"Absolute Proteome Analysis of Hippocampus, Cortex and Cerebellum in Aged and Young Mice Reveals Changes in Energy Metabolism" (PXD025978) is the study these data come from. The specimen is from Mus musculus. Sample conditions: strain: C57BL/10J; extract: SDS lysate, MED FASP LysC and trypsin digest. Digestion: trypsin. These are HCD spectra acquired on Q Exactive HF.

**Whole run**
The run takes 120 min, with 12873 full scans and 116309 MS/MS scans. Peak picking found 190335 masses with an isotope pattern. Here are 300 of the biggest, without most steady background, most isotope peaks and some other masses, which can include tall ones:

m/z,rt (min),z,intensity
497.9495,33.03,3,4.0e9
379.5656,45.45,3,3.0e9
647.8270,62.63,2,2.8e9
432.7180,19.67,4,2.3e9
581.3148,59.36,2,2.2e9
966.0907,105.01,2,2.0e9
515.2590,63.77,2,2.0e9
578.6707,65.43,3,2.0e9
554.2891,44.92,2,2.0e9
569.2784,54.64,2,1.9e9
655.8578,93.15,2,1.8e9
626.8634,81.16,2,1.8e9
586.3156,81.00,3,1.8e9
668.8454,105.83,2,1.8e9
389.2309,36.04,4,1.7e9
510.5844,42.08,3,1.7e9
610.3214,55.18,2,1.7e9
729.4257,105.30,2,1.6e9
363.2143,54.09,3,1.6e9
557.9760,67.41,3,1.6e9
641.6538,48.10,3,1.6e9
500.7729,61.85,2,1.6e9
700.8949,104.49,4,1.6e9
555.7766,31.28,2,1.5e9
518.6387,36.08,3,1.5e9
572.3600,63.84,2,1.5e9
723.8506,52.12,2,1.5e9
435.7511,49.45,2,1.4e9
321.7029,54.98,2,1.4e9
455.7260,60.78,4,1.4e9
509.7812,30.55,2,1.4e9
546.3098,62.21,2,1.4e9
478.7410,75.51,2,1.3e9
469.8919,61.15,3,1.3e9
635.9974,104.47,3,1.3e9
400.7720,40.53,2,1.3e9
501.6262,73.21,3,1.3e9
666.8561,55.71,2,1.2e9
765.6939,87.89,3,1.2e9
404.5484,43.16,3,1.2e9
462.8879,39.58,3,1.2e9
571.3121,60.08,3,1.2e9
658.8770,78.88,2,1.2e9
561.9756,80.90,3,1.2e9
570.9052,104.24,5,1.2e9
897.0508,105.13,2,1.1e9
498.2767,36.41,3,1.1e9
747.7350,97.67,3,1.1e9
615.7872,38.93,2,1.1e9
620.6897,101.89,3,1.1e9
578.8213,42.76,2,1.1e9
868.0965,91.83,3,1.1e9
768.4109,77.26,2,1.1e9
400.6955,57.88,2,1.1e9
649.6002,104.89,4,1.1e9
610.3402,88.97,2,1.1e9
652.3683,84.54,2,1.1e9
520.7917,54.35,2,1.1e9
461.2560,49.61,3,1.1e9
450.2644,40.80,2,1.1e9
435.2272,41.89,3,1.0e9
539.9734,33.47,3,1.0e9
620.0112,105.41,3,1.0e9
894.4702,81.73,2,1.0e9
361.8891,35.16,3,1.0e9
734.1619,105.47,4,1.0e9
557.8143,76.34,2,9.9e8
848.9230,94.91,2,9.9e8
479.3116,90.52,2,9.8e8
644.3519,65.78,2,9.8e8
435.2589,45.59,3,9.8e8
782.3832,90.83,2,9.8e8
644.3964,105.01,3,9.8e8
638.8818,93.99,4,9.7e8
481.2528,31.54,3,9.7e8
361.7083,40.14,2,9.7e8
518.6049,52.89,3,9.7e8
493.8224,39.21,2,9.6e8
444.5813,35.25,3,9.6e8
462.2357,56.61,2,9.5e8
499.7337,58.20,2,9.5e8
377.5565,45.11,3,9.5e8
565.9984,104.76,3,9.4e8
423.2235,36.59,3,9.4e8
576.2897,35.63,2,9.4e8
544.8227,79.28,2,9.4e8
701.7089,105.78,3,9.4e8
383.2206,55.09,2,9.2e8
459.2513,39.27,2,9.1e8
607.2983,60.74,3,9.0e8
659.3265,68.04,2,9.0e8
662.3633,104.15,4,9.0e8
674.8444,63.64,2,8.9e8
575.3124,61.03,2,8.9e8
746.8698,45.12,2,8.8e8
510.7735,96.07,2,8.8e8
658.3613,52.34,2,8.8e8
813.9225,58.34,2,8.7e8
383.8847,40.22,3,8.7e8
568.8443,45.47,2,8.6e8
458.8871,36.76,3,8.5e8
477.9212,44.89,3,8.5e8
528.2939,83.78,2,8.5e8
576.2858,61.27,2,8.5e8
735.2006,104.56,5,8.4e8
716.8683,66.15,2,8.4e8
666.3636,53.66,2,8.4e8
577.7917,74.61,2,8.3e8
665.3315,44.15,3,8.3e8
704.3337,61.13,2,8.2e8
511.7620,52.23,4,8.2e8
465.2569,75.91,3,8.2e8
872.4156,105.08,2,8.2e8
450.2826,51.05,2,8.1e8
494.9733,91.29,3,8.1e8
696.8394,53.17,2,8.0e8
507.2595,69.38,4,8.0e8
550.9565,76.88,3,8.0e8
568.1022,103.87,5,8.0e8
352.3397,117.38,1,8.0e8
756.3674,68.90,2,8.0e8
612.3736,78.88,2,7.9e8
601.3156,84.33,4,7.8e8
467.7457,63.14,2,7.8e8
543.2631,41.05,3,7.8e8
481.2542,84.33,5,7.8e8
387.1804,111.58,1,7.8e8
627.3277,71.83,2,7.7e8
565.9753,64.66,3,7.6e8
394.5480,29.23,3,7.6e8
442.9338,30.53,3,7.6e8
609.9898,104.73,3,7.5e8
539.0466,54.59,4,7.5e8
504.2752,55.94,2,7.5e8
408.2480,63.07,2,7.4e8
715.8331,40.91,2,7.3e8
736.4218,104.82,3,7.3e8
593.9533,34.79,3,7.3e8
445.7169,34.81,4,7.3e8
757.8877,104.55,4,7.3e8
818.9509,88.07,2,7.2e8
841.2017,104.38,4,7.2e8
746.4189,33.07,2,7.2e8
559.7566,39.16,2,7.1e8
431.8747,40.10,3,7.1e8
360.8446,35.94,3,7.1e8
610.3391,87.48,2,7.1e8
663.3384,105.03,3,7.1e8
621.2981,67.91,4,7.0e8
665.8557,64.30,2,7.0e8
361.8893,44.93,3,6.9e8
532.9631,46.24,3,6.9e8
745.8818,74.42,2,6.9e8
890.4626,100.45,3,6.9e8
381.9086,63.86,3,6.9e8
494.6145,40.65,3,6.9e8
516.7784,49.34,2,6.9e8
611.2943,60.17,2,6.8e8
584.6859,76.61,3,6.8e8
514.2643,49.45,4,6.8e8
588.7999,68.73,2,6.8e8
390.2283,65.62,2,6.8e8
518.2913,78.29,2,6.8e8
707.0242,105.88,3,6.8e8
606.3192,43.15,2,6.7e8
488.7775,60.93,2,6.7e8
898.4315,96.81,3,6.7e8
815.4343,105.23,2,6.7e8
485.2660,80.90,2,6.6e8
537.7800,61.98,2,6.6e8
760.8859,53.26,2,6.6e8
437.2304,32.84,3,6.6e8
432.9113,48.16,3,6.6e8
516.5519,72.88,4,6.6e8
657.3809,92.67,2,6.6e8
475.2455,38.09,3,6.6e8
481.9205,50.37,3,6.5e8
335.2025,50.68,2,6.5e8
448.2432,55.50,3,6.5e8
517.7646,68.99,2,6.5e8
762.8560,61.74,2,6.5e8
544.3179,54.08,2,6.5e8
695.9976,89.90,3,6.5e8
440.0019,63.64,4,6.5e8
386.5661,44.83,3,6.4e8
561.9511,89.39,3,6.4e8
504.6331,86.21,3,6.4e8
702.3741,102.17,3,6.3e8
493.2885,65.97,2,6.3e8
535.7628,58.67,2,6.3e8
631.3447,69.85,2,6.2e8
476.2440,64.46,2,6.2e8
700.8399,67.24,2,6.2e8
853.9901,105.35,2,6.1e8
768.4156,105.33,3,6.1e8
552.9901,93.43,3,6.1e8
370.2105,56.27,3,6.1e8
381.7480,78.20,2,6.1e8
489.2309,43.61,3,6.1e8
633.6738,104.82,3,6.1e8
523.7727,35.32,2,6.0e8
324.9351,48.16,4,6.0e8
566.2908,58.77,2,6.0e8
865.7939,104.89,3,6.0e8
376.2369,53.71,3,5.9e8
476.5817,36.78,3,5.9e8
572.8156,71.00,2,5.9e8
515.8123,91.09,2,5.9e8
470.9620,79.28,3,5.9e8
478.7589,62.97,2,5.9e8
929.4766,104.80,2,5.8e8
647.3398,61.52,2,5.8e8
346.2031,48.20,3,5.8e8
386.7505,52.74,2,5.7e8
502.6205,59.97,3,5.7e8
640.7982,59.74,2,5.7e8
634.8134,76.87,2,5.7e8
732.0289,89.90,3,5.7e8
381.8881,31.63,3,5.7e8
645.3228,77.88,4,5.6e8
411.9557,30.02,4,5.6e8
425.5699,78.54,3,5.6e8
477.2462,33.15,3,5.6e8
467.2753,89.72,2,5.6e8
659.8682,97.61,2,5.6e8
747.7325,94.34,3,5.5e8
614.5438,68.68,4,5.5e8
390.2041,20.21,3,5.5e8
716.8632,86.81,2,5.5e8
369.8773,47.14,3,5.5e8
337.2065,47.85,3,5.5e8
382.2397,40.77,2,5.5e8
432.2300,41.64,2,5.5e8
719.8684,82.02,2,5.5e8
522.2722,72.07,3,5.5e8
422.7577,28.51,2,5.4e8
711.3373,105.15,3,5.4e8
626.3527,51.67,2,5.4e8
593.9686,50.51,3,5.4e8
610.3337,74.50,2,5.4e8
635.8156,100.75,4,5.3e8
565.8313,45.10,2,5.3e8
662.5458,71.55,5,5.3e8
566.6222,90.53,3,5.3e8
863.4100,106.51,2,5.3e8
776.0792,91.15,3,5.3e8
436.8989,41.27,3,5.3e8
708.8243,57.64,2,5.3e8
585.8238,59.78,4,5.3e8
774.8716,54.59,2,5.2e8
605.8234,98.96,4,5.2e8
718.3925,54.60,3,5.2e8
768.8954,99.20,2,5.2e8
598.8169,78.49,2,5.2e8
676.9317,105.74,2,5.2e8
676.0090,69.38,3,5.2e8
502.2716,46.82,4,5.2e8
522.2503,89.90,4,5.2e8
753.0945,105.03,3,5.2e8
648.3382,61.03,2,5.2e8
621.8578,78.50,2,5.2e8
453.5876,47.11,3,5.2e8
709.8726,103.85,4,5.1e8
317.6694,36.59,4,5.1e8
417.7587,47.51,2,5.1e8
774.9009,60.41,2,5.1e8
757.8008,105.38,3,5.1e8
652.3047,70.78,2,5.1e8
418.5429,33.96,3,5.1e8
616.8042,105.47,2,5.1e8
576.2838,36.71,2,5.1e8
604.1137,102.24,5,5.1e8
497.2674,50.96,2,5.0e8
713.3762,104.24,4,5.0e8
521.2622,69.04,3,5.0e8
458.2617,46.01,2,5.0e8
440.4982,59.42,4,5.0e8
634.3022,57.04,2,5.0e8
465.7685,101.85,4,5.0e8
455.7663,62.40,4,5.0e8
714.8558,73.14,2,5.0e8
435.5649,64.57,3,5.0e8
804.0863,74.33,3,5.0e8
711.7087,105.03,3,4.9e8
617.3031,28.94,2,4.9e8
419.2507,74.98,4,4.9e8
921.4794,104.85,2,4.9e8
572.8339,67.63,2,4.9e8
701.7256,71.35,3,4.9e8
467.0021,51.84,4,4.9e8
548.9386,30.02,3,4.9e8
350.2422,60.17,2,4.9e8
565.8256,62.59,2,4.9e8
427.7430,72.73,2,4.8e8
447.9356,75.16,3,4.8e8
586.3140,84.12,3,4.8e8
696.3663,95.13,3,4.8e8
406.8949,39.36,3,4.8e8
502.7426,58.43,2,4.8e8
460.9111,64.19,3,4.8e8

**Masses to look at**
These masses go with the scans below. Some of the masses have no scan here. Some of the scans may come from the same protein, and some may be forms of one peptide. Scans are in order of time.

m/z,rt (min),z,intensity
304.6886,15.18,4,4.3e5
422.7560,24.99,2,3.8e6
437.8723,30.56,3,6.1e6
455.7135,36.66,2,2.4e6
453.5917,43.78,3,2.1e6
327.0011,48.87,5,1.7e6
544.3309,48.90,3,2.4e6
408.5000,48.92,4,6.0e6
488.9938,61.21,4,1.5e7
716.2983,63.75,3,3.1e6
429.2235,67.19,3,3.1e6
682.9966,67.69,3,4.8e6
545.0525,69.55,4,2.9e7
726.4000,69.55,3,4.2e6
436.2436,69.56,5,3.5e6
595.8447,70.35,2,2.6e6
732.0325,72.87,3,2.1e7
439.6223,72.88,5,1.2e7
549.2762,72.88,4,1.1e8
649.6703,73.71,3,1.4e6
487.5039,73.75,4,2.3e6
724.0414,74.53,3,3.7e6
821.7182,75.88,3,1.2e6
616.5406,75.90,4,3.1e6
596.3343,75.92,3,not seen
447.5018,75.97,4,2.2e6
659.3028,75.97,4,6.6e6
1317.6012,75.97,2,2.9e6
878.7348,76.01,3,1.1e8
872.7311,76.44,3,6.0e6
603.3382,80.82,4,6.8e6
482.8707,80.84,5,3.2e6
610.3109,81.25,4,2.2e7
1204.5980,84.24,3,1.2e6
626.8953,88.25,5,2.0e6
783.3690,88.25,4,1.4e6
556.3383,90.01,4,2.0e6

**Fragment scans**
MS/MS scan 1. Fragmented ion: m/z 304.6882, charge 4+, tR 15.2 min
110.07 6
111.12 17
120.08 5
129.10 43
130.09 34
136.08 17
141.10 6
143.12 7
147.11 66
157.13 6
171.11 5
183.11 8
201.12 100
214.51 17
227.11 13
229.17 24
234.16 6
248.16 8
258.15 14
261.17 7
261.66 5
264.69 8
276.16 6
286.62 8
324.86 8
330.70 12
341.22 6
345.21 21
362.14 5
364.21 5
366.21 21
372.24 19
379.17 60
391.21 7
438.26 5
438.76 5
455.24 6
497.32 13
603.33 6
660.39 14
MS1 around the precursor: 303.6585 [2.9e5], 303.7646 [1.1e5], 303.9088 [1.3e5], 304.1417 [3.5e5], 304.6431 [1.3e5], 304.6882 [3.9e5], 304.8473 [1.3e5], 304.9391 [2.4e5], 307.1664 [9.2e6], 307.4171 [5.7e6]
Annotated peaks:
y1 +K: 147.11
y3 +PP: 341.22
y3^2: 171.11
y4 +R: 497.32
y5 +Y: 660.39
y5^2: 330.70
y6^2 +A: 366.21
b3 +SRK: 372.24
b7^2: 438.26
b8^3 +P: 324.86
y1-18: 129.10
y1-17: 130.09
b2-17: 227.11
b4-18^2: 234.16
internal AYR: 391.21
imm. Y: 136.08
b7^2 13C: 438.76
Sequences that fit:
1) SRKLAYRPPK, probability 0.99

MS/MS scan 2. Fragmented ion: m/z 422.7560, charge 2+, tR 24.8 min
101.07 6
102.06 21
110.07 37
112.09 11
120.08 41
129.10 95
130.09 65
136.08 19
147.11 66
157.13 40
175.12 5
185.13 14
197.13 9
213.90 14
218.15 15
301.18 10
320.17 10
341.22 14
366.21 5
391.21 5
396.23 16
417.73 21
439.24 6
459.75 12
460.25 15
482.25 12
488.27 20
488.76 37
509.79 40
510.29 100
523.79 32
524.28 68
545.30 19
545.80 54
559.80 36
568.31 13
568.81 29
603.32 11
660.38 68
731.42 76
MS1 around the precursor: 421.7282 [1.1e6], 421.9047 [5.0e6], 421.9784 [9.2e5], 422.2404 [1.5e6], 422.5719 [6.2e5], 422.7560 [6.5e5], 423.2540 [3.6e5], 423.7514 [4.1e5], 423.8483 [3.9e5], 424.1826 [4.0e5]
Against scan 1, this peptide measures about 371.23 Da lighter. Recurring here: scan 1's y1, y3, y5 and y6^2.
Annotated peaks:
y1 +K: 147.11
y3 +PP: 341.22
y5 +YR: 660.38
y6 +A: 731.42
y6^2: 366.21
b2 +LA: 185.13
b5^2 +YRP: 301.18
y1-18: 129.10
y1-17: 130.09
a2: 157.13
internal AYR: 391.21
imm. R-17: 112.09
imm. Y: 136.08
Sequences that fit:
1) LAYRPPK, probability 0.95

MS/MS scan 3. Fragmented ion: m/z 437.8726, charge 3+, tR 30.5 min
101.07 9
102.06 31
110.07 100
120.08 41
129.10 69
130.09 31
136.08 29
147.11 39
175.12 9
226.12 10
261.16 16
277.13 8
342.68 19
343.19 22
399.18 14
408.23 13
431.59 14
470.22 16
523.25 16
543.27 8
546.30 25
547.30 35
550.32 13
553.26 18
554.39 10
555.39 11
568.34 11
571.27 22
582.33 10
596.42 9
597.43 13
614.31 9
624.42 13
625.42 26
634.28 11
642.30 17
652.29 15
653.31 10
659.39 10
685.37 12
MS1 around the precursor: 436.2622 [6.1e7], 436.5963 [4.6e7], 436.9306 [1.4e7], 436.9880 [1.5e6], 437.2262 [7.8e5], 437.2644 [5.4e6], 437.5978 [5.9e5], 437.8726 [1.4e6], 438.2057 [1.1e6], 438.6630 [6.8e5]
Annotated peaks:
y1 +K: 147.11
y2 +N: 261.16
y3 +F: 408.23
y4 +D: 523.25
y5 +E: 652.29
y1-18: 129.10
y1-17: 130.09
y5-18: 634.28
b3-18: 399.18
b4-18: 470.22
b5-18: 571.27
b6-18: 642.30
a1: 102.06
imm. F: 120.08
Sequences that fit:
1) EMRATAEDFNK, probability 0.99

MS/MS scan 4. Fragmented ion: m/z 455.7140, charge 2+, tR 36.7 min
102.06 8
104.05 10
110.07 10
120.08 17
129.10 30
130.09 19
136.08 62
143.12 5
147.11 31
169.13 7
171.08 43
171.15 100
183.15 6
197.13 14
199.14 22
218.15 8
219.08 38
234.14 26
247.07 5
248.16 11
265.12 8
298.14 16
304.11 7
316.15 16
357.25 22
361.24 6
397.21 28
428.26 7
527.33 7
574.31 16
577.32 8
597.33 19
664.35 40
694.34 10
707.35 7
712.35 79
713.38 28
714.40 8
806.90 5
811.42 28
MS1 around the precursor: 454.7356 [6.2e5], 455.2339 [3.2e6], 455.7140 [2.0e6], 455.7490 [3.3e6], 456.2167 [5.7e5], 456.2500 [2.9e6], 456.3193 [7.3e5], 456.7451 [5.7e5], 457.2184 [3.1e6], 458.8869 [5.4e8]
Annotated peaks:
y1 +K: 147.11
y2 +T: 248.16
y3 +L: 361.24
y5 +SE: 577.32
y6 +S: 664.35
b2 +DM: 247.07
y1-18: 129.10
y1-17: 130.09
a2: 219.08
internal SSE: 304.11
imm. E: 102.06
imm. M: 104.05
Sequences that fit:
1) DMSSELTK, probability 0.99
Probably mixed in: VVDSLYSK, charge 2, m/z 455.75; its peaks: b2 199.14, y2 234.14, y3 397.21, y5 597.33, y6 712.35, y7 811.42

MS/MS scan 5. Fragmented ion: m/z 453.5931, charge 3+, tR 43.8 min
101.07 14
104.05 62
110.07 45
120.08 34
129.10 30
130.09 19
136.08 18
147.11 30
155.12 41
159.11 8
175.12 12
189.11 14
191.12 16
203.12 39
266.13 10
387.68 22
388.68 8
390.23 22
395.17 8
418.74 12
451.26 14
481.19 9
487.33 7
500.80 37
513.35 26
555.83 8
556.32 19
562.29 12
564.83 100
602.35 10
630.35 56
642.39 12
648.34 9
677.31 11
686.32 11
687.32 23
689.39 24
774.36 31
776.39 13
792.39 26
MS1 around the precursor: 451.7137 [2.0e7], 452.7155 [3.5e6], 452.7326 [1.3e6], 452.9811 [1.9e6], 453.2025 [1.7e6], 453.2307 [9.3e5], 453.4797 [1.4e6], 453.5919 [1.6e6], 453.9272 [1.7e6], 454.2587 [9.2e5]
Annotated peaks:
y1 +R: 175.12
y7^2: 451.26
y8^2 +V: 500.80
y9^2 +Q: 564.83
y10^2 +M: 630.35
y9-18^2: 555.83
y9-17^2: 556.32
a2: 203.12
imm. Q: 101.07
imm. M: 104.05
Sequences that fit:
1) VMQVVREQITR, probability 0.99

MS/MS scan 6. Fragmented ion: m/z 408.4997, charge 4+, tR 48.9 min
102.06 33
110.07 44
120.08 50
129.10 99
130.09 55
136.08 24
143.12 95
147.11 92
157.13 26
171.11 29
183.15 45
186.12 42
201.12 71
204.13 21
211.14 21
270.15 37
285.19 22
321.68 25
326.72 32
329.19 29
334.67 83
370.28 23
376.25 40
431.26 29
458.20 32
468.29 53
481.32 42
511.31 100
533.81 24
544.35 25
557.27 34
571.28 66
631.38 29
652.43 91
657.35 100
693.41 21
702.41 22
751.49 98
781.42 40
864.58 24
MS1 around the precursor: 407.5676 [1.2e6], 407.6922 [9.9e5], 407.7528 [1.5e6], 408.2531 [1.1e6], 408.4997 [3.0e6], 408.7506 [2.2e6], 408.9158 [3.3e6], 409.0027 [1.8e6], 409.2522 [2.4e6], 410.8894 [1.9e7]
Annotated peaks:
y1 +K: 147.11
y5: 652.43
y5^2: 326.72
y6 +V: 751.49
y6^2: 376.25
y7 +I: 864.58
y8^2 +P: 481.32
y12^3: 468.29
y13^3 +E: 511.31
b5: 557.27
y1-18: 129.10
y1-17: 130.09
a2: 201.12
internal IP-28: 183.15
internal IP: 211.14
internal EGRD: 458.20
imm. E: 102.06
imm. H: 110.07
Sequences that fit:
1) VEGRDIPIVHRVIK, probability 0.99

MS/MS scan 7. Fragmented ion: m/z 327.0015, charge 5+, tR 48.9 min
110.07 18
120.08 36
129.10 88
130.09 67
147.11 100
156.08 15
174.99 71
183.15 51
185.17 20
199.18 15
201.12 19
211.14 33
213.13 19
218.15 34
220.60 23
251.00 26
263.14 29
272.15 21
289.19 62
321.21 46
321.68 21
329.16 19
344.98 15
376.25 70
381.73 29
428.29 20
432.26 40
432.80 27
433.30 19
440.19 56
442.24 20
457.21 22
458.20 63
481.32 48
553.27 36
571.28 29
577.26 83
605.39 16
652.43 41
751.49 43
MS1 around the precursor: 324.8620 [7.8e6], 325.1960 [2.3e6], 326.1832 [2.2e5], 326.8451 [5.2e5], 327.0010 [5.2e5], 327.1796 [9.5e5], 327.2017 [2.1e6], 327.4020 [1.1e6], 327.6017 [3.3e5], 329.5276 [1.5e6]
The same neutral mass as scan 6, in a different charge state and at about the same time. Shared peaks include scan 6's y1, y5, y6, y6^2 and y8^2.
Annotated peaks:
y1 +K: 147.11
y5: 652.43
y5^3: 218.15
y6 +V: 751.49
y6^2: 376.25
y8^2 +PI: 481.32
y8^3: 321.21
b4: 442.24
y1-18: 129.10
y1-17: 130.09
a2: 201.12
internal GRD: 329.16
internal EGRD: 458.20
imm. H: 110.07
Sequences that fit:
1) VEGRDIPIVHRVIK, probability 0.90

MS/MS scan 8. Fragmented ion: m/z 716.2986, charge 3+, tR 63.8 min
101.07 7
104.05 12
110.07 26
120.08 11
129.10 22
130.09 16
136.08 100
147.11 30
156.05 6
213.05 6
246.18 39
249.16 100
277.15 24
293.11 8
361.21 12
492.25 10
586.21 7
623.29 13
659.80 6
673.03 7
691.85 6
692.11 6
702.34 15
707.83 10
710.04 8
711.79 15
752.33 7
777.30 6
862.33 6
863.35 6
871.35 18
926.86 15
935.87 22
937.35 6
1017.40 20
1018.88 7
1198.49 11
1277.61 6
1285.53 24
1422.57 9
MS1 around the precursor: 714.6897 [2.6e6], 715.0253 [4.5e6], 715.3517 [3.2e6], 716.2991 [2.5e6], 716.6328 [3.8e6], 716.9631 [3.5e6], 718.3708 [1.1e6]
Annotated peaks:
y1 +K: 147.11
y2 +V: 246.18
y3 +D: 361.21
y4 +M: 492.25
y5 +M: 623.29
y6 +E: 752.33
y10: 1198.49
y11 +S: 1285.53
y12 +H: 1422.57
y12^2: 711.79
y15^2 +GMM: 871.35
y16^2 +E: 935.87
y17^2 +Y: 1017.40
b2 +IY: 277.15
y1-18: 129.10
y1-17: 130.09
y15-18^2: 862.33
y16-18^2: 926.86
a2: 249.16
internal YE: 293.11
imm. Q: 101.07
imm. M: 104.05
imm. H: 110.07
imm. Y: 136.08
Sequences that fit:
1) IYEGMMHSSCQQEMMDVK, probability 0.99

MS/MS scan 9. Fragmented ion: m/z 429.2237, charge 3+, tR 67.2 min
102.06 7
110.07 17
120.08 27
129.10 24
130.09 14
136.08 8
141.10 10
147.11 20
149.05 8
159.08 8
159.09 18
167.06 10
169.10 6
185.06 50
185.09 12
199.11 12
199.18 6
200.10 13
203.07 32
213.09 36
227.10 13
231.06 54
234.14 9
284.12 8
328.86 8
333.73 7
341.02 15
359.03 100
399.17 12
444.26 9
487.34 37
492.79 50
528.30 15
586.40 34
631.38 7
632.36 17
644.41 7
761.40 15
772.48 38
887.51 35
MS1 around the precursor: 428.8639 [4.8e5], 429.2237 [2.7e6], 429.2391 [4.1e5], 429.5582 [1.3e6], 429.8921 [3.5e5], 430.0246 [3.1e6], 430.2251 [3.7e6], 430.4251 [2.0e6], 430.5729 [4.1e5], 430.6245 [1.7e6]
Annotated peaks:
y1 +K: 147.11
y4 +ARI: 487.34
y5 +V: 586.40
y6 +W: 772.48
y7 +D: 887.51
y7^2: 444.26
y8^2 +P: 492.79
y8^3: 328.86
y9^2 +A: 528.30
b2 +DD: 231.06
y1-18: 129.10
y1-17: 130.09
a2: 203.07
internal AP-28: 141.10
internal AP: 169.10
internal PD-28: 185.09
internal PD: 213.09
internal DAP: 284.12
internal PDW: 399.17
imm. W: 159.09
Sequences that fit:
1) DDAPDWVARIK, probability 0.99

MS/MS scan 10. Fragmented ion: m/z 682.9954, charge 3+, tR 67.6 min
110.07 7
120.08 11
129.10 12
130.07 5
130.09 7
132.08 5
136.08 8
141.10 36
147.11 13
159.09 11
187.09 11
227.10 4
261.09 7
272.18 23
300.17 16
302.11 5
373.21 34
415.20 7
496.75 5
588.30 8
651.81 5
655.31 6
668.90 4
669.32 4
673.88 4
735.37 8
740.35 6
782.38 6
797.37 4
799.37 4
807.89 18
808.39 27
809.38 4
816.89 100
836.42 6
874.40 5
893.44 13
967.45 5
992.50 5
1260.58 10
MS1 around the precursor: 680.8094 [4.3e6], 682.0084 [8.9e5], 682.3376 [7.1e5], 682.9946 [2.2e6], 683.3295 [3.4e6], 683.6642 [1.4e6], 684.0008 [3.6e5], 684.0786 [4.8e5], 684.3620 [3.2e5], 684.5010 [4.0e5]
Annotated peaks:
y1 +K: 147.11
y3 +PE: 373.21
y5 +SQ: 588.30
y6 +F: 735.37
y7 +T: 836.42
y8 +G: 893.44
y15^2: 816.89
y16^2 +D: 874.40
y17^2 +W: 967.45
b2 +LW: 300.17
b3 +D: 415.20
y1-18: 129.10
y1-17: 130.09
y15-18^2: 807.89
y15-17^2: 808.39
a2: 272.18
internal PE: 227.10
internal WD: 302.11
imm. F: 120.08
imm. W: 159.09
Sequences that fit:
1) LWDPRTPCNAGTFSQPEK, probability 0.99

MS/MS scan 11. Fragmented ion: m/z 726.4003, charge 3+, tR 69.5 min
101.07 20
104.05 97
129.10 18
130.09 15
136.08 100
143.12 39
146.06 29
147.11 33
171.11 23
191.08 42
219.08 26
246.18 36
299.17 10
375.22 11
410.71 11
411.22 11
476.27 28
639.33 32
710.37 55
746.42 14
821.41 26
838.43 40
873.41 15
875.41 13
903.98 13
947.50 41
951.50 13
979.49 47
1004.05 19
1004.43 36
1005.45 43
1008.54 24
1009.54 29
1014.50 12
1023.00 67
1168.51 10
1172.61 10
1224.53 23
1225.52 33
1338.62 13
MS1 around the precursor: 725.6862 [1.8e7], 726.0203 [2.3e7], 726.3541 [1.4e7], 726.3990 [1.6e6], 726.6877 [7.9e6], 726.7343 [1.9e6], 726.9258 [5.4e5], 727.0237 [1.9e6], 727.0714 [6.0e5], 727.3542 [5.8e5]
Annotated peaks:
y1 +K: 147.11
y12^2: 746.42
y15^2 +SLD: 903.98
y16^2 +S: 947.50
y17^2 +L: 1004.05
b2 +GL: 171.11
y1-18: 129.10
y1-17: 130.09
a2: 143.12
imm. Q: 101.07
imm. Y: 136.08
Sequences that fit:
1) GLLSSLDHTSIRRGFQVYK, probability 0.90

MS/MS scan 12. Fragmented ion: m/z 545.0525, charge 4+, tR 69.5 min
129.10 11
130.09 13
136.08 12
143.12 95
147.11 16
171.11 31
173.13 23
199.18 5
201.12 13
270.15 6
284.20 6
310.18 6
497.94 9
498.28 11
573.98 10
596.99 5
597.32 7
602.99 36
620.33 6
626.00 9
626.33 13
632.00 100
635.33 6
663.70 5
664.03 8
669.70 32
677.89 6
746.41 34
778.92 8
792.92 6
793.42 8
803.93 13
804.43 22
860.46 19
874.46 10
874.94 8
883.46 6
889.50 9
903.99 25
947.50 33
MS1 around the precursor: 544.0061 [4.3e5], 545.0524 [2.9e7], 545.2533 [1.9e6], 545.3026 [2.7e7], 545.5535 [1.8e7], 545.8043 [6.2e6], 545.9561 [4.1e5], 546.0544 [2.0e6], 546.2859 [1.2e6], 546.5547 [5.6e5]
Same neutral mass as scan 11, at another charge and at about the same time. Recurring here: scan 11's b2, y1, y12^2, y15^2 and y16^2.
Annotated peaks:
y1 +K: 147.11
y2 +Y: 310.18
y11^2: 677.89
y12^2 +H: 746.41
y12^3: 497.94
y13^2 +D: 803.93
y14^2 +L: 860.46
y14^3: 573.98
y15^2 +S: 903.99
y15^3: 602.99
y16^2 +S: 947.50
y16^3: 632.00
y17^3 +L: 669.70
b2 +GL: 171.11
b3 +L: 284.20
y1-18: 129.10
y1-17: 130.09
a2: 143.12
internal LS-28: 173.13
internal LS: 201.12
imm. Y: 136.08
y12^3 13C: 498.28
y13^2 13C: 804.43
Sequences that fit:
1) GLLSSLDHTSIRRGFQVYK, probability 0.99

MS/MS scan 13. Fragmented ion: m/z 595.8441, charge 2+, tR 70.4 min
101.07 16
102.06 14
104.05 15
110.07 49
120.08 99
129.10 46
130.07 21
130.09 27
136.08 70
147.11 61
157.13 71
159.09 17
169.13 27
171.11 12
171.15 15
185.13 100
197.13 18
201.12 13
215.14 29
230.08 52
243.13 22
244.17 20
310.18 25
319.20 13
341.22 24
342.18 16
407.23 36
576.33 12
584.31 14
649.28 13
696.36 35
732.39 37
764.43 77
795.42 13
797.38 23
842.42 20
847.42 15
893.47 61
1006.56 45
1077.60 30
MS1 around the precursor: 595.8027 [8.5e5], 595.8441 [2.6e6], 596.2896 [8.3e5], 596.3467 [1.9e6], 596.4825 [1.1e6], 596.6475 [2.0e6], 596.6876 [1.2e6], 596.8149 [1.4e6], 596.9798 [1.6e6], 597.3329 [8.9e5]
Annotated peaks:
y1 +K: 147.11
y2 +Y: 310.18
y7: 764.43
y8 +E: 893.47
y9 +L: 1006.56
y10 +A: 1077.60
b2 +IA: 185.13
y1-18: 129.10
y1-17: 130.09
a2: 157.13
internal LE-28: 215.14
internal LE: 243.13
internal GANV: 342.18
imm. E: 102.06
imm. Y: 136.08
Sequences that fit:
1) IALEGANVIYK, probability 0.99

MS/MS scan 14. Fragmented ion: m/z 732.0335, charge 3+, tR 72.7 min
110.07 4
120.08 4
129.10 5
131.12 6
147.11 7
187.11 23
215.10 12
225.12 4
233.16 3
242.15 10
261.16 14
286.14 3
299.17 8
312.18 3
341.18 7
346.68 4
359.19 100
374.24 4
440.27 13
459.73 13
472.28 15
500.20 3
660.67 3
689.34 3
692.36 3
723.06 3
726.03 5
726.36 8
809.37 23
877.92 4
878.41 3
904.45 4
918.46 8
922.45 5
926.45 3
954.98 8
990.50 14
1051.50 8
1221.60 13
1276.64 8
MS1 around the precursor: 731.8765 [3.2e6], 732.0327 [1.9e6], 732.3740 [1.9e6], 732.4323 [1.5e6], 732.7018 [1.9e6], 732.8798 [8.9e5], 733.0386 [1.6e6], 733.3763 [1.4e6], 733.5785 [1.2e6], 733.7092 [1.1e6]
Annotated peaks:
y1 +K: 147.11
y3 +HR: 440.27
y5 +HD: 692.36
y5^2: 346.68
y7 +PE: 918.46
y7^2: 459.73
y14^2: 904.45
y15^2 +T: 954.98
y16^2 +A: 990.50
y16^3: 660.67
b2 +DV: 215.10
b3 +A: 286.14
b11: 1276.64
b15^2: 877.92
y1-18: 129.10
a2: 187.11
p-18^3: 726.03
p-17^3: 726.36
imm. H: 110.07
imm. F: 120.08
Sequences that fit:
1) DVATFLRWASEPEHDHRK, probability 0.90
Probably mixed in: LQGIEIPEGTDYK, charge 2, m/z 731.88; its peaks: b2 242.15, b3 299.17, y7 809.37, y8 922.45, y9 1051.50, y11 1221.60

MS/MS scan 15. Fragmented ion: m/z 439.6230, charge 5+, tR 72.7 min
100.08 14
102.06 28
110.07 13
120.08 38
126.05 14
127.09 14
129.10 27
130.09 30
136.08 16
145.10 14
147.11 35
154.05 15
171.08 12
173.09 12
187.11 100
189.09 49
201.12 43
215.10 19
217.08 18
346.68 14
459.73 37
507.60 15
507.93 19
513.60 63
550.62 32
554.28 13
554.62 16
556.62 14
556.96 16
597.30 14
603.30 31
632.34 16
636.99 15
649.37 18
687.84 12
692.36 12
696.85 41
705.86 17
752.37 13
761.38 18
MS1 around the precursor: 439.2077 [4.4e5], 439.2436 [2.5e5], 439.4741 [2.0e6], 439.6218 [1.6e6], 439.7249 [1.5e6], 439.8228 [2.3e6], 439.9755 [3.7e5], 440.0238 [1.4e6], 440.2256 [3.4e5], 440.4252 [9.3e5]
The same neutral mass as scan 14, at another charge and at about the same time. Recurring here: scan 14's b2, y1, y5, y5^2 and y7^2.
Annotated peaks:
y1 +K: 147.11
y5: 692.36
y5^2: 346.68
y7^2 +PE: 459.73
y13^3: 554.28
y14^3 +F: 603.30
y15^3 +T: 636.99
b2 +DV: 215.10
y1-18: 129.10
y1-17: 130.09
a2: 187.11
imm. E: 102.06
imm. H: 110.07
imm. F: 120.08
y13^3 13C: 554.62
Sequences that fit:
1) DVATFLRWASEPEHDHRK, probability 0.90

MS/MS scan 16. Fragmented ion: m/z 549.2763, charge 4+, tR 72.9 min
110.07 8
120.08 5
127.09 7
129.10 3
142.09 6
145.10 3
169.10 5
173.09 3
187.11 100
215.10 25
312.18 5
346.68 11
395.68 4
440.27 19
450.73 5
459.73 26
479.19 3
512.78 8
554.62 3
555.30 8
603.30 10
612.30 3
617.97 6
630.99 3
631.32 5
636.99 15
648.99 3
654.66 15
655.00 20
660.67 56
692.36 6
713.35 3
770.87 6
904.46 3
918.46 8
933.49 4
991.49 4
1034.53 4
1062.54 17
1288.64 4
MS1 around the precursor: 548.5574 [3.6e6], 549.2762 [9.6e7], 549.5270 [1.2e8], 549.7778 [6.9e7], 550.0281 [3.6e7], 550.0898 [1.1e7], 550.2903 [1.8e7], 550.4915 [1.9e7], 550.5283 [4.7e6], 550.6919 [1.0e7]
Same neutral mass as scan 15, at another charge and at about the same time. Recurring here: that scan's b2, y5, y5^2, y7^2, y14^3 and y15^3.
Annotated peaks:
y3 +HRK: 440.27
y4 +D: 555.30
y5 +H: 692.36
y5^2: 346.68
y7 +PE: 918.46
y7^2: 459.73
y14^2: 904.46
y14^3: 603.30
y15^3 +T: 636.99
y16^3 +A: 660.67
b2 +DV: 215.10
y1-18: 129.10
y7-18^2: 450.73
a2: 187.11
internal AT-28: 145.10
internal AT: 173.09
internal PEHD: 479.19
imm. H: 110.07
imm. F: 120.08
Sequences that fit:
1) DVATFLRWASEPEHDHRK, probability 0.90

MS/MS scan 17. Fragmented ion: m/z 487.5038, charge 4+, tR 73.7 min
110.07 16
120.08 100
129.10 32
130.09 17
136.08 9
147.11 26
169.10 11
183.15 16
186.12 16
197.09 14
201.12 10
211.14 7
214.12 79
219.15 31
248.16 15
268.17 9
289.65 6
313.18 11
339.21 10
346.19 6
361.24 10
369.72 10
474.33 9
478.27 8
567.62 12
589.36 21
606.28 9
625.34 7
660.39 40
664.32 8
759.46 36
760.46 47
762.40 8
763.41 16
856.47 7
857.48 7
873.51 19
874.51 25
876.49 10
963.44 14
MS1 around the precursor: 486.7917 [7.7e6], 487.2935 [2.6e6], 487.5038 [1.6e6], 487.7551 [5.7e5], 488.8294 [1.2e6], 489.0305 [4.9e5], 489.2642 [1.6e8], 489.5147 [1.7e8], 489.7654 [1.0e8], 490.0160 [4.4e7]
Annotated peaks:
y1 +K: 147.11
y5: 625.34
y6^2 +L: 369.72
y14^3: 567.62
y1-18: 129.10
y1-17: 130.09
a2: 219.15
imm. H: 110.07
imm. F: 120.08
Sequences that fit:
1) FVGNRMFIEDLHNLNK, probability 0.90

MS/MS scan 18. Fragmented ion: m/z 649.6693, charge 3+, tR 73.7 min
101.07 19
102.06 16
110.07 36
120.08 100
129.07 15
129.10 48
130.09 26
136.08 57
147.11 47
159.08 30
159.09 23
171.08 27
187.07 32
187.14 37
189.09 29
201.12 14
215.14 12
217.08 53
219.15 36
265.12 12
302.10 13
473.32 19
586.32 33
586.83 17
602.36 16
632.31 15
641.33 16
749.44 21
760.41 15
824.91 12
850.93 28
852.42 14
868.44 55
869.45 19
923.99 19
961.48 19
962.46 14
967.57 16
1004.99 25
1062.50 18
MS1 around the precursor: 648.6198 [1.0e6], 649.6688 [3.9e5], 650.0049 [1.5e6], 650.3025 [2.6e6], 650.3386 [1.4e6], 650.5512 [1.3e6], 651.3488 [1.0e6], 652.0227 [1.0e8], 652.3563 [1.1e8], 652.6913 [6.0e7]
Annotated peaks:
y1 +K: 147.11
y14^2: 850.93
b7: 852.42
y1-18: 129.10
y1-17: 130.09
a2: 219.15
imm. E: 102.06
imm. H: 110.07
imm. F: 120.08
Sequences that fit:
1) FVGNRMFIEDLHNLNK, probability 0.60

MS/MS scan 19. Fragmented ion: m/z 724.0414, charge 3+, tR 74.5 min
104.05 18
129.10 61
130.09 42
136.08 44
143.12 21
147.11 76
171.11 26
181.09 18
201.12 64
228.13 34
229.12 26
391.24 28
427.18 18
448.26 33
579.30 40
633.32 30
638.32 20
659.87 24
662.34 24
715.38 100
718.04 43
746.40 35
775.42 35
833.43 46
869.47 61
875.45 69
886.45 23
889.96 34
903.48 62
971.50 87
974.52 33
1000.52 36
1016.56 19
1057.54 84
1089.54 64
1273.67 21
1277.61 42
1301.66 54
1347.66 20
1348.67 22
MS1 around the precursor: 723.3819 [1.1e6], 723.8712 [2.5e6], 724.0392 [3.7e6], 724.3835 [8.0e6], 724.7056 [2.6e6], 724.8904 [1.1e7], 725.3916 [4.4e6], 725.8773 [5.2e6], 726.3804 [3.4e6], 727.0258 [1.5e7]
Annotated peaks:
y1 +K: 147.11
y3 +IM: 391.24
y13^2: 833.43
y14^2 +L: 889.96
y15^2 +Y: 971.50
b2 +EV: 229.12
y1-18: 129.10
y1-17: 130.09
a2: 201.12
p-18^3: 718.04
imm. M: 104.05
imm. Y: 136.08
Sequences that fit:
1) EVYLFERIDSQNREIMK, probability 0.90
Probably mixed in: VAGMDVELTVEER, charge 2, m/z 724.36; its peaks: b2 171.11, b3 228.13, y5 633.32, y6 746.40, y7 875.45, y8 974.52, y9 1089.54, y11 1277.61

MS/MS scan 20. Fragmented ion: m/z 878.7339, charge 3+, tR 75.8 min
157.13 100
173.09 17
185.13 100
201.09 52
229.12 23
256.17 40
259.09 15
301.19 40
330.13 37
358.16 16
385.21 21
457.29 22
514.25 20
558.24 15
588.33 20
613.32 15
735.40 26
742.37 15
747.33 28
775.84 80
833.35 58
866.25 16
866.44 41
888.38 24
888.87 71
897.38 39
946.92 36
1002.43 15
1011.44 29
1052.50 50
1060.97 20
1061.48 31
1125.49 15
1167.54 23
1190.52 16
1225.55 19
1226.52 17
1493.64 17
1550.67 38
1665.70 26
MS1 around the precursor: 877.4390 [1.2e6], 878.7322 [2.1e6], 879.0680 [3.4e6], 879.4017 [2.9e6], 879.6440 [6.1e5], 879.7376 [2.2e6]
Annotated peaks:
y3 +PGK: 301.19
y4 +R: 457.29
y5 +M: 588.33
y6 +F: 735.40
y7 +M: 866.44
y9 +GE: 1052.50
y10 +D: 1167.54
y13 +PND: 1493.64
y13^2: 747.33
y14 +G: 1550.67
y14^2: 775.84
y15 +D: 1665.70
y15^2: 833.35
y16^2 +Q: 897.38
y17^2 +V: 946.92
y18^2 +E: 1011.44
y19^2 +V: 1060.97
y20^2 +E: 1125.49
b2 +AL: 185.13
b3 +A: 256.17
b4 +E: 385.21
b5 +E: 514.25
b6 +V: 613.32
y16-18^2: 888.38
y16-17^2: 888.87
y18-18^2: 1002.43
a2: 157.13
internal AE-28: 173.09
internal AE: 201.09
internal EV: 229.12
internal EE: 259.09
internal AEE: 330.13
internal EEV: 358.16
y19^2 13C: 1061.48
Sequences that fit:
1) ALAEEVEVQDGPNDDGEMFMRPGK, probability 0.99

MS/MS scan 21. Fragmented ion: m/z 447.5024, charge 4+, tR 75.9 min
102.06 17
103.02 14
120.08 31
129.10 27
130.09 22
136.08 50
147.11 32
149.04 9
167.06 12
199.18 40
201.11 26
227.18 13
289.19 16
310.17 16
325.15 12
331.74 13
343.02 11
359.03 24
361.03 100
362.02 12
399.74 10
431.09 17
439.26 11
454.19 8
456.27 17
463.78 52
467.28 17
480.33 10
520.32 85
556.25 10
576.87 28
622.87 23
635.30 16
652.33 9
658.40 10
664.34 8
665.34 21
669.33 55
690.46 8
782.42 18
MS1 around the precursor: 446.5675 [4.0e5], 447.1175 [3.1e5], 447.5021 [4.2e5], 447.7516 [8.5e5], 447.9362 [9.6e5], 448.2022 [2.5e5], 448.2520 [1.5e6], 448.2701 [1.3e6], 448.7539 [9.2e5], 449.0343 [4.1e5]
Annotated peaks:
y1 +K: 147.11
y7^2: 463.78
y8^2 +I: 520.32
y9^2 +L: 576.87
y10^2 +Y: 658.40
y10^3: 439.26
y1-18: 129.10
y1-17: 130.09
b3-18: 325.15
b4-18: 454.19
a1: 102.06
imm. Y: 136.08
Sequences that fit:
1) ENVEYLIQELRRPK, probability 0.90

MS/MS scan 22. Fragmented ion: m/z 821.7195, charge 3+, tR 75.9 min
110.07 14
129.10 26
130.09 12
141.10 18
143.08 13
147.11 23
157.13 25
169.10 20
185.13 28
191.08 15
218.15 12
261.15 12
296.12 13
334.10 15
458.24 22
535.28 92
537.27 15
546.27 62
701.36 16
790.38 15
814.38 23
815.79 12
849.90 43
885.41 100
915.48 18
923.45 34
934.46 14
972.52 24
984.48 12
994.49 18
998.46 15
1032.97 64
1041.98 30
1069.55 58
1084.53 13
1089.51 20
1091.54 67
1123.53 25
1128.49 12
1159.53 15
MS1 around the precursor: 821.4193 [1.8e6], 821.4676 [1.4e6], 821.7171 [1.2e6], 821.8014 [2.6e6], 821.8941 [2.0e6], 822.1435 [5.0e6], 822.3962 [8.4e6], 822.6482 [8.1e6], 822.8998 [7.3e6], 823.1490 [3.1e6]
Annotated peaks:
y1 +K: 147.11
y2 +A: 218.15
y10: 1128.49
y16^2: 934.46
b3 +SMD: 334.10
y1-18: 129.10
y1-17: 130.09
a2: 191.08
imm. H: 110.07
Sequences that fit:
1) SMDYVAYRHLVGVCYTEEEAK, probability 0.85

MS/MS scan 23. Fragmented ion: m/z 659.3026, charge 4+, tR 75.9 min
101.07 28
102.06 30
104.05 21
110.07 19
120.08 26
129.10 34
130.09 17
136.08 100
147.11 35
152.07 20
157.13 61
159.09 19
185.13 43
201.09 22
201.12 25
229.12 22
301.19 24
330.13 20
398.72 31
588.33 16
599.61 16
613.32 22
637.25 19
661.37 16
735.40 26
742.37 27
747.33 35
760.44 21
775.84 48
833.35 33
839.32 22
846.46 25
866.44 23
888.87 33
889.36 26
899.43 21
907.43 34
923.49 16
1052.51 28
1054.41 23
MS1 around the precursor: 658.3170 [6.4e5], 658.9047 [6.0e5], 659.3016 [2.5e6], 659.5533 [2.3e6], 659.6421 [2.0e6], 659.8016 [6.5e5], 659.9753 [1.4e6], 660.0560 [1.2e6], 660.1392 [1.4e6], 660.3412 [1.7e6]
Same neutral mass as scan 20, at another charge and at about the same time. Recurring here: that scan's y3, y5, y6, y7, y9, y13^2, y14^2 and y15^2.
Annotated peaks:
y1 +K: 147.11
y3 +PG: 301.19
y5 +MR: 588.33
y6 +F: 735.40
y7 +M: 866.44
y9 +GE: 1052.51
y13^2: 747.33
y14^2 +G: 775.84
y15^2 +D: 833.35
b2 +AL: 185.13
b6: 613.32
b7 +E: 742.37
y1-18: 129.10
y1-17: 130.09
y16-17^2: 888.87
a2: 157.13
internal AE: 201.09
internal EV-28: 201.12
internal EV: 229.12
internal AEE: 330.13
imm. Q: 101.07
imm. E: 102.06
imm. M: 104.05
imm. F: 120.08
Sequences that fit:
1) ALAEEVEVQDGPNDDGEMFMRPGK, probability 0.99

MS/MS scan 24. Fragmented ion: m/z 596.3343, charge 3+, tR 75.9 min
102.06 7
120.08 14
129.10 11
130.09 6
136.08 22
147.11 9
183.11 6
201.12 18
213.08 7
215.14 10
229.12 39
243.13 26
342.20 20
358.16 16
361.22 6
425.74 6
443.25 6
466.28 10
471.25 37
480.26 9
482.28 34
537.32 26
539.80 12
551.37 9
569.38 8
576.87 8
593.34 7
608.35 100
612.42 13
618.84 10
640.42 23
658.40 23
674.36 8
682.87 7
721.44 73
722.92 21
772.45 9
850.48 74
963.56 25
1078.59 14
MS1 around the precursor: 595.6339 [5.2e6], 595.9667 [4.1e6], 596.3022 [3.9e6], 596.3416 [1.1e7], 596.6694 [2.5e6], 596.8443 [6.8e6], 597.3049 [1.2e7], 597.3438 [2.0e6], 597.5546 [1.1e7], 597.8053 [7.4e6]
Same neutral mass as scan 21, at another charge and at about the same time. The peaks in common include scan 21's y1, y9^2 and y10^2.
Annotated peaks:
y1 +K: 147.11
y9^2: 576.87
y10^2 +Y: 658.40
y11^2 +E: 722.92
y11^3: 482.28
y12^2 +V: 772.45
y1-18: 129.10
y1-17: 130.09
a1: 102.06
imm. Y: 136.08
Sequences that fit:
1) ENVEYLIQELRRPK, probability 0.90

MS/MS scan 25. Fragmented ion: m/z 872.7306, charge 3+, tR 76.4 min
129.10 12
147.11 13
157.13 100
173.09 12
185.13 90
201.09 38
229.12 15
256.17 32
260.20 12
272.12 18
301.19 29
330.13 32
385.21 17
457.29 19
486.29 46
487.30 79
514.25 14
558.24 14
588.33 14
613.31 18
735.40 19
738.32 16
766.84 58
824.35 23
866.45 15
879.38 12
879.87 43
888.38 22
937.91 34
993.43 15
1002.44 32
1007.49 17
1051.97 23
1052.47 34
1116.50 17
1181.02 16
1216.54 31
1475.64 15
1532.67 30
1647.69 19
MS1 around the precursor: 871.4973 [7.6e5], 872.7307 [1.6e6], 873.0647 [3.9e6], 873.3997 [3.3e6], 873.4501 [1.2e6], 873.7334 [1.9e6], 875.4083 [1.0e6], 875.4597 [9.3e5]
Annotated peaks:
y1 +K: 147.11
y3 +PG: 301.19
y4 +R: 457.29
y5 +M: 588.33
y6 +F: 735.40
y7 +M: 866.45
y13: 1475.64
y13^2: 738.32
y14 +G: 1532.67
y14^2: 766.84
y15 +D: 1647.69
y15^2: 824.35
y16^2 +Q: 888.38
y17^2 +V: 937.91
y18^2 +E: 1002.44
y19^2 +V: 1051.97
y20^2 +E: 1116.50
y21^2 +E: 1181.02
y22^2 +A: 1216.54
b2 +AL: 185.13
b3 +A: 256.17
b4 +E: 385.21
b5 +E: 514.25
b6 +V: 613.31
y1-18: 129.10
y16-18^2: 879.38
y16-17^2: 879.87
y18-18^2: 993.43
a2: 157.13
internal AE-28: 173.09
internal AE: 201.09
internal EV: 229.12
internal AEE: 330.13
y19^2 13C: 1052.47
Sequences that fit:
1) ALAEEVEVQDGPNDD[-18.0106]GEMFMRPGK, probability 0.35
2) ALAEEVEVQDGPND[-18.0106]DGEMFMRPGK, probability 0.35
3) ALAEEVEVQDGPNDDGE[-18.0106]MFMRPGK, probability 0.10
Same sequence; the site is what is uncertain.

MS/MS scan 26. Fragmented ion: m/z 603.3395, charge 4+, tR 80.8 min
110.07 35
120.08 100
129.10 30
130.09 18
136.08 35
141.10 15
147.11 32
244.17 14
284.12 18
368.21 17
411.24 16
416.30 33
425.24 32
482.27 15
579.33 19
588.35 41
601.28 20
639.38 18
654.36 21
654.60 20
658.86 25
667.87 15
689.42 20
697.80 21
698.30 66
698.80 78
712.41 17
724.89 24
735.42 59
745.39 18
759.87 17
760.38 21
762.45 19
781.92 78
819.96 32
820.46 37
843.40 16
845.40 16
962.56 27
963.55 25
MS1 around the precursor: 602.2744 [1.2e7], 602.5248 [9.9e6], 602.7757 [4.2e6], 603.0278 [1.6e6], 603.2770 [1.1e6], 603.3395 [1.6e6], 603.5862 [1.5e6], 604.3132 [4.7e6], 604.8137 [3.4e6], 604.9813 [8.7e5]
Annotated peaks:
y1 +K: 147.11
y3 +LR: 416.30
y5 +GD: 588.35
y6 +F: 735.42
y6^2: 368.21
y8^2 +DI: 482.27
y13^2: 724.89
b8: 712.41
b9^2 +H: 425.24
b10 +L: 962.56
b14^2: 667.87
b16^2 +LD: 781.92
y1-18: 129.10
y1-17: 130.09
b2-17^2: 120.08
b14-18^2: 658.86
internal PTSSLD: 601.28
imm. H: 110.07
Sequences that fit:
1) VRAGAVGTHLPTSSLDIFGDLRK, probability 0.90

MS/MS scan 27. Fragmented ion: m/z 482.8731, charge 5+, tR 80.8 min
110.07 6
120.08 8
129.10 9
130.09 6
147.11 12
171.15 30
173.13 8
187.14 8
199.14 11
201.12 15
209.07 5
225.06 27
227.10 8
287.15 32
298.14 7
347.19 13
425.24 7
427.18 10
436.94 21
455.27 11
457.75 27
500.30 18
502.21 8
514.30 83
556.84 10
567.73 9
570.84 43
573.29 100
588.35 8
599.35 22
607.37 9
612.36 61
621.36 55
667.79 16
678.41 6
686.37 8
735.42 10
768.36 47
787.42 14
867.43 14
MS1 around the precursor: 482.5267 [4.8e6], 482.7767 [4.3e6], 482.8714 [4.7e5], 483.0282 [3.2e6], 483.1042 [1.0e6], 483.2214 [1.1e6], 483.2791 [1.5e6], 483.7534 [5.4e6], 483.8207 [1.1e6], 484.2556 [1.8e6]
Same neutral mass as scan 26, in a different charge state and at about the same time. Recurring here: scan 26's b9^2, y1, y5 and y6.
Annotated peaks:
y1 +K: 147.11
y5: 588.35
y6 +F: 735.42
b5: 455.27
b9^2: 425.24
y1-18: 129.10
y1-17: 130.09
y4-17: 514.30
imm. H: 110.07
imm. F: 120.08
Sequences that fit:
1) VRAGAVGTHLPTSSLDIFGDLRK, probability 0.60

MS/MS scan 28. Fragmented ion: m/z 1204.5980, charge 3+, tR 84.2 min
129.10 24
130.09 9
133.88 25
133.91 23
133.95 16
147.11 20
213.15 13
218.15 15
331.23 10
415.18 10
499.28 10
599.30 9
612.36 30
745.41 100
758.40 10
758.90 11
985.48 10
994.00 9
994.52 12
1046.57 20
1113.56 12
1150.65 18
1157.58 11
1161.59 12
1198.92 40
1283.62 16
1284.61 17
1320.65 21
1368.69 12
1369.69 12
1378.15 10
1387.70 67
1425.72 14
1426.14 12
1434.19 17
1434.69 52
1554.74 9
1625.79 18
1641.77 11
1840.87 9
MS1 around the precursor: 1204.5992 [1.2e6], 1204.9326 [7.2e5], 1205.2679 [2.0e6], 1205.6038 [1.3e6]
Annotated peaks:
y1 +K: 147.11
y2 +A: 218.15
y3 +L: 331.23
y7: 745.41
y10 +STI: 1046.57
y11 +D: 1161.59
y13 +PE: 1387.70
y14^2 +K: 758.40
y18^2: 994.00
b4: 499.28
b5 +L: 612.36
b9: 994.52
b10 +Y: 1157.58
b11 +Y: 1320.65
b13 +SF: 1554.74
b14 +A: 1625.79
b16 +SQ: 1840.87
b22^2: 1283.62
b25^2 +STI: 1434.19
y1-18: 129.10
y1-17: 130.09
y13-18: 1369.69
y18-17^2: 985.48
p-17^3: 1198.92
internal PSTE: 415.18
internal PSTELA: 599.30
y14^2 13C: 758.90
b25^2 13C: 1434.69
Sequences that fit:
1) RGWVLGPNNYYSFASQQQKPEDSTIPSTELAK, probability 0.99

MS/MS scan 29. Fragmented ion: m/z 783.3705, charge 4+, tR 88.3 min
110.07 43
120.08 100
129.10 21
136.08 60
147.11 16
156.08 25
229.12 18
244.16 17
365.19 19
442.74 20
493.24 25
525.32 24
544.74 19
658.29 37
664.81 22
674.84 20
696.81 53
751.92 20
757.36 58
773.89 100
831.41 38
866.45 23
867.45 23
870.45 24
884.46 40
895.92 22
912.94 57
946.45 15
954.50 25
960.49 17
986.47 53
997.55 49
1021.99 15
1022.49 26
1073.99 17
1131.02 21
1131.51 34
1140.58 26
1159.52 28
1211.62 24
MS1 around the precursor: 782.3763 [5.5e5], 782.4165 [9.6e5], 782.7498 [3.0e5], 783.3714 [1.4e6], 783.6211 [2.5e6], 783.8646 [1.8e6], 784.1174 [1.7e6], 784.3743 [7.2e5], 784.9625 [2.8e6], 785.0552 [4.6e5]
Annotated peaks:
y1 +K: 147.11
y4 +HQL: 525.32
y9: 954.50
y10 +W: 1140.58
y11 +A: 1211.62
y12^2 +H: 674.84
y14^2 +PT: 773.89
y15^2 +D: 831.41
y16^2 +Y: 912.94
y17^2 +F: 986.47
y18^2 +A: 1021.99
y20^2 +DC: 1131.02
b6: 658.29
b7 +V: 757.36
b8 +L: 870.45
b9^2 +D: 493.24
b10^2 +C: 544.74
b11 +A: 1159.52
y1-18: 129.10
internal LD: 229.12
imm. H: 110.07
imm. F: 120.08
imm. Y: 136.08
y18^2 13C: 1022.49
Sequences that fit:
1) YQHTGAVLDCAFYDPTHAWSGGLDHQLK, probability 0.99

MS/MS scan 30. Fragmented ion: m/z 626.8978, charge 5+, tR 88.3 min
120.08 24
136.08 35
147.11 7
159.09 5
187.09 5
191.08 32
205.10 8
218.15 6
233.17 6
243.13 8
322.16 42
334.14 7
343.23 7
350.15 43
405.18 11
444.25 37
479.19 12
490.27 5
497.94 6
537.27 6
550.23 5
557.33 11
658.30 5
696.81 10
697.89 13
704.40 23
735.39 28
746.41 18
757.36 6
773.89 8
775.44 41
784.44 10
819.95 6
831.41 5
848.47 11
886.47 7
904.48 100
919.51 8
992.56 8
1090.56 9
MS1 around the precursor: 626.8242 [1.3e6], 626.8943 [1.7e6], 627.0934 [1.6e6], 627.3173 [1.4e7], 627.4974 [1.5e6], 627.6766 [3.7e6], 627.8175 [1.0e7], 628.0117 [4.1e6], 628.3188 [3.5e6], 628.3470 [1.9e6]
The same neutral mass as scan 29, in a different charge state and at about the same time. The peaks in common include scan 29's b6, b7, y1, y14^2 and y15^2.
Annotated peaks:
y1 +K: 147.11
y14^2: 773.89
y15^2 +D: 831.41
b6: 658.30
b7 +V: 757.36
imm. F: 120.08
imm. Y: 136.08
imm. W: 159.09
Sequences that fit:
1) YQHTGAVLDCAFYDPTHAWSGGLDHQLK, probability 0.60
Probably mixed in: YWEAFLPEAK, charge 2, m/z 627.31; its peaks: y2 218.15, b2 350.15, y4 444.25, b3 479.19, b4 550.23, y5 557.33, y6 704.40, y7 775.44, y8 904.48, y9 1090.56

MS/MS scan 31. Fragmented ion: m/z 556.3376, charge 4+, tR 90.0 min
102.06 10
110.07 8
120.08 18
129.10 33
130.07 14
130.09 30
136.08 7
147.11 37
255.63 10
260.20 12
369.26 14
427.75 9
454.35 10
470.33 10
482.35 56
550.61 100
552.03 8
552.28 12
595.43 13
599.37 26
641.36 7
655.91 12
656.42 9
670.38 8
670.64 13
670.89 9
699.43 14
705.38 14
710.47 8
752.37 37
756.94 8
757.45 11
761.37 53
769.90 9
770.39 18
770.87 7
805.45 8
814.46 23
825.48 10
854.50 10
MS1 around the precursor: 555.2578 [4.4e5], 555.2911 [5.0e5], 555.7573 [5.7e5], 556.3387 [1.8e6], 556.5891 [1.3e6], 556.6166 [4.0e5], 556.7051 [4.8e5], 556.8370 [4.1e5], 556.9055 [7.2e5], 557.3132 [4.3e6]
Annotated peaks:
y1 +K: 147.11
y2 +I: 260.20
y4 +PI: 470.33
y11^2: 599.37
y12^2 +I: 655.91
y13^2 +S: 699.43
y14^2 +D: 756.94
y15^2 +D: 814.46
b3 +RIV: 369.26
b4 +L: 482.35
b5 +I: 595.43
b7 +DD: 825.48
y1-18: 129.10
y1-17: 130.09
y15-18^2: 805.45
a4: 454.35
y14^2 13C: 757.45
Sequences that fit:
1) RIVLIDDSIVRGNTISPIIK, probability 0.99

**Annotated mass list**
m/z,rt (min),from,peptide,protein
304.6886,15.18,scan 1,SRKLAYRPPK,Cyc1
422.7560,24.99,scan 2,LAYRPPK,Cyc1
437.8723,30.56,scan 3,EMRATAEDFNK,Elmo2
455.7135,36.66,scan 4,DMSSELTK,Elmo2
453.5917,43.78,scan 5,VMQVVREQITR,Elmo2
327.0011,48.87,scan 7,VEGRDIPIVHRVIK,Sec11c
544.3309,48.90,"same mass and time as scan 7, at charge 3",VEGRDIPIVHRVIK,Sec11c
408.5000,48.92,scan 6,VEGRDIPIVHRVIK,Sec11c
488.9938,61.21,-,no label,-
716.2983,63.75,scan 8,IYEGMMHSSCQQEMMDVK,Lypla1
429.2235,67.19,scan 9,DDAPDWVARIK,Ppat
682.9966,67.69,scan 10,LWDPRTPCNAGTFSQPEK,Bub3
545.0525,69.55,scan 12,GLLSSLDHTSIRRGFQVYK,Cyc1
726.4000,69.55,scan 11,GLLSSLDHTSIRRGFQVYK,Cyc1
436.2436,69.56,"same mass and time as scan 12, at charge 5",GLLSSLDHTSIRRGFQVYK,Cyc1
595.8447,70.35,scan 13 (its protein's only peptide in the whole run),IALEGANVIYK,Tbpl1 (rests on one peptide)
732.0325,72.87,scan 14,DVATFLRWASEPEHDHRK,Cyc1
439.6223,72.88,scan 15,DVATFLRWASEPEHDHRK,Cyc1
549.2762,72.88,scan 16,DVATFLRWASEPEHDHRK,Cyc1
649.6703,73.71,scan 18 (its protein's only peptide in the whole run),FVGNRMFIEDLHNLNK (uncertain),"Mrpl51, if the peptide is right (rests on one peptide)"
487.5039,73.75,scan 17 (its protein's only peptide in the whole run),FVGNRMFIEDLHNLNK,Mrpl51 (rests on one peptide)
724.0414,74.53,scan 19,EVYLFERIDSQNREIMK,Vps45
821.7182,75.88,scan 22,SMDYVAYRHLVGVCYTEEEAK,Cyc1
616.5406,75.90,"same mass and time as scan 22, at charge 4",SMDYVAYRHLVGVCYTEEEAK,Cyc1
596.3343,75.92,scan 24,ENVEYLIQELRRPK,Vps45
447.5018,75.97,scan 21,ENVEYLIQELRRPK,Vps45
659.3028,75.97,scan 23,ALAEEVEVQDGPNDDGEMFMRPGK,Cyc1
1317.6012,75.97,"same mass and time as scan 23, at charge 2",ALAEEVEVQDGPNDDGEMFMRPGK,Cyc1
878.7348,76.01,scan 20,ALAEEVEVQDGPNDDGEMFMRPGK,Cyc1
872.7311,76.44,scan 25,ALAEEVEVQDGPNDD[-18.0106]GEMFMRPGK (site uncertain),Cyc1
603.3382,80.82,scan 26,VRAGAVGTHLPTSSLDIFGDLRK,Sec11c
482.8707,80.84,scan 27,VRAGAVGTHLPTSSLDIFGDLRK (uncertain),"Sec11c, if the peptide is right"
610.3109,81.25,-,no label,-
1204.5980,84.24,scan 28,RGWVLGPNNYYSFASQQQKPEDSTIPSTELAK,Psmd8
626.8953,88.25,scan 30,YQHTGAVLDCAFYDPTHAWSGGLDHQLK (uncertain),"Bub3, if the peptide is right"
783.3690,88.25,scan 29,YQHTGAVLDCAFYDPTHAWSGGLDHQLK,Bub3
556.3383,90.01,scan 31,RIVLIDDSIVRGNTISPIIK,Ppat

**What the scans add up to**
- Scans 1, 2, 11, 12, 14, 15, 16, 20, 22, 23 and 25: 6 peptides of Cytochrome c1, heme protein, mitochondrial (Cyc1, Q9D0M3). These scans cover residues 100-118, 126-170, 269-286 and 316-325 of its 325 residues.
- Scans 3, 4 and 5: 3 peptides of Engulfment and cell motility protein 2 (Elmo2, Q8BHL5). These scans cover residues 474-495 and 681-688 of its 732 residues.
- Scans 6, 7 and 26: 2 peptides of Signal peptidase complex catalytic subunit SEC11C (Sec11c, Q9D8V7). These scans cover residues 2-24 and 99-112 of its 192 residues. Scan 27 may belong here too.
- Scans 9 and 31: 2 peptides of Amidophosphoribosyltransferase (Ppat, Q8CIH9). These scans cover residues 164-174 and 384-403 of its 517 residues.
- Scans 10 and 29: 2 peptides of Mitotic checkpoint protein BUB3 (Bub3, Q9WVA3). These scans cover residues 53-80 and 122-139 of its 326 residues. Scan 30 may belong here too.
- Scans 19, 21 and 24: 2 peptides of Vacuolar protein sorting-associated protein 45 (Vps45, P97390). These scans cover residues 48-64 and 77-90 of its 570 residues.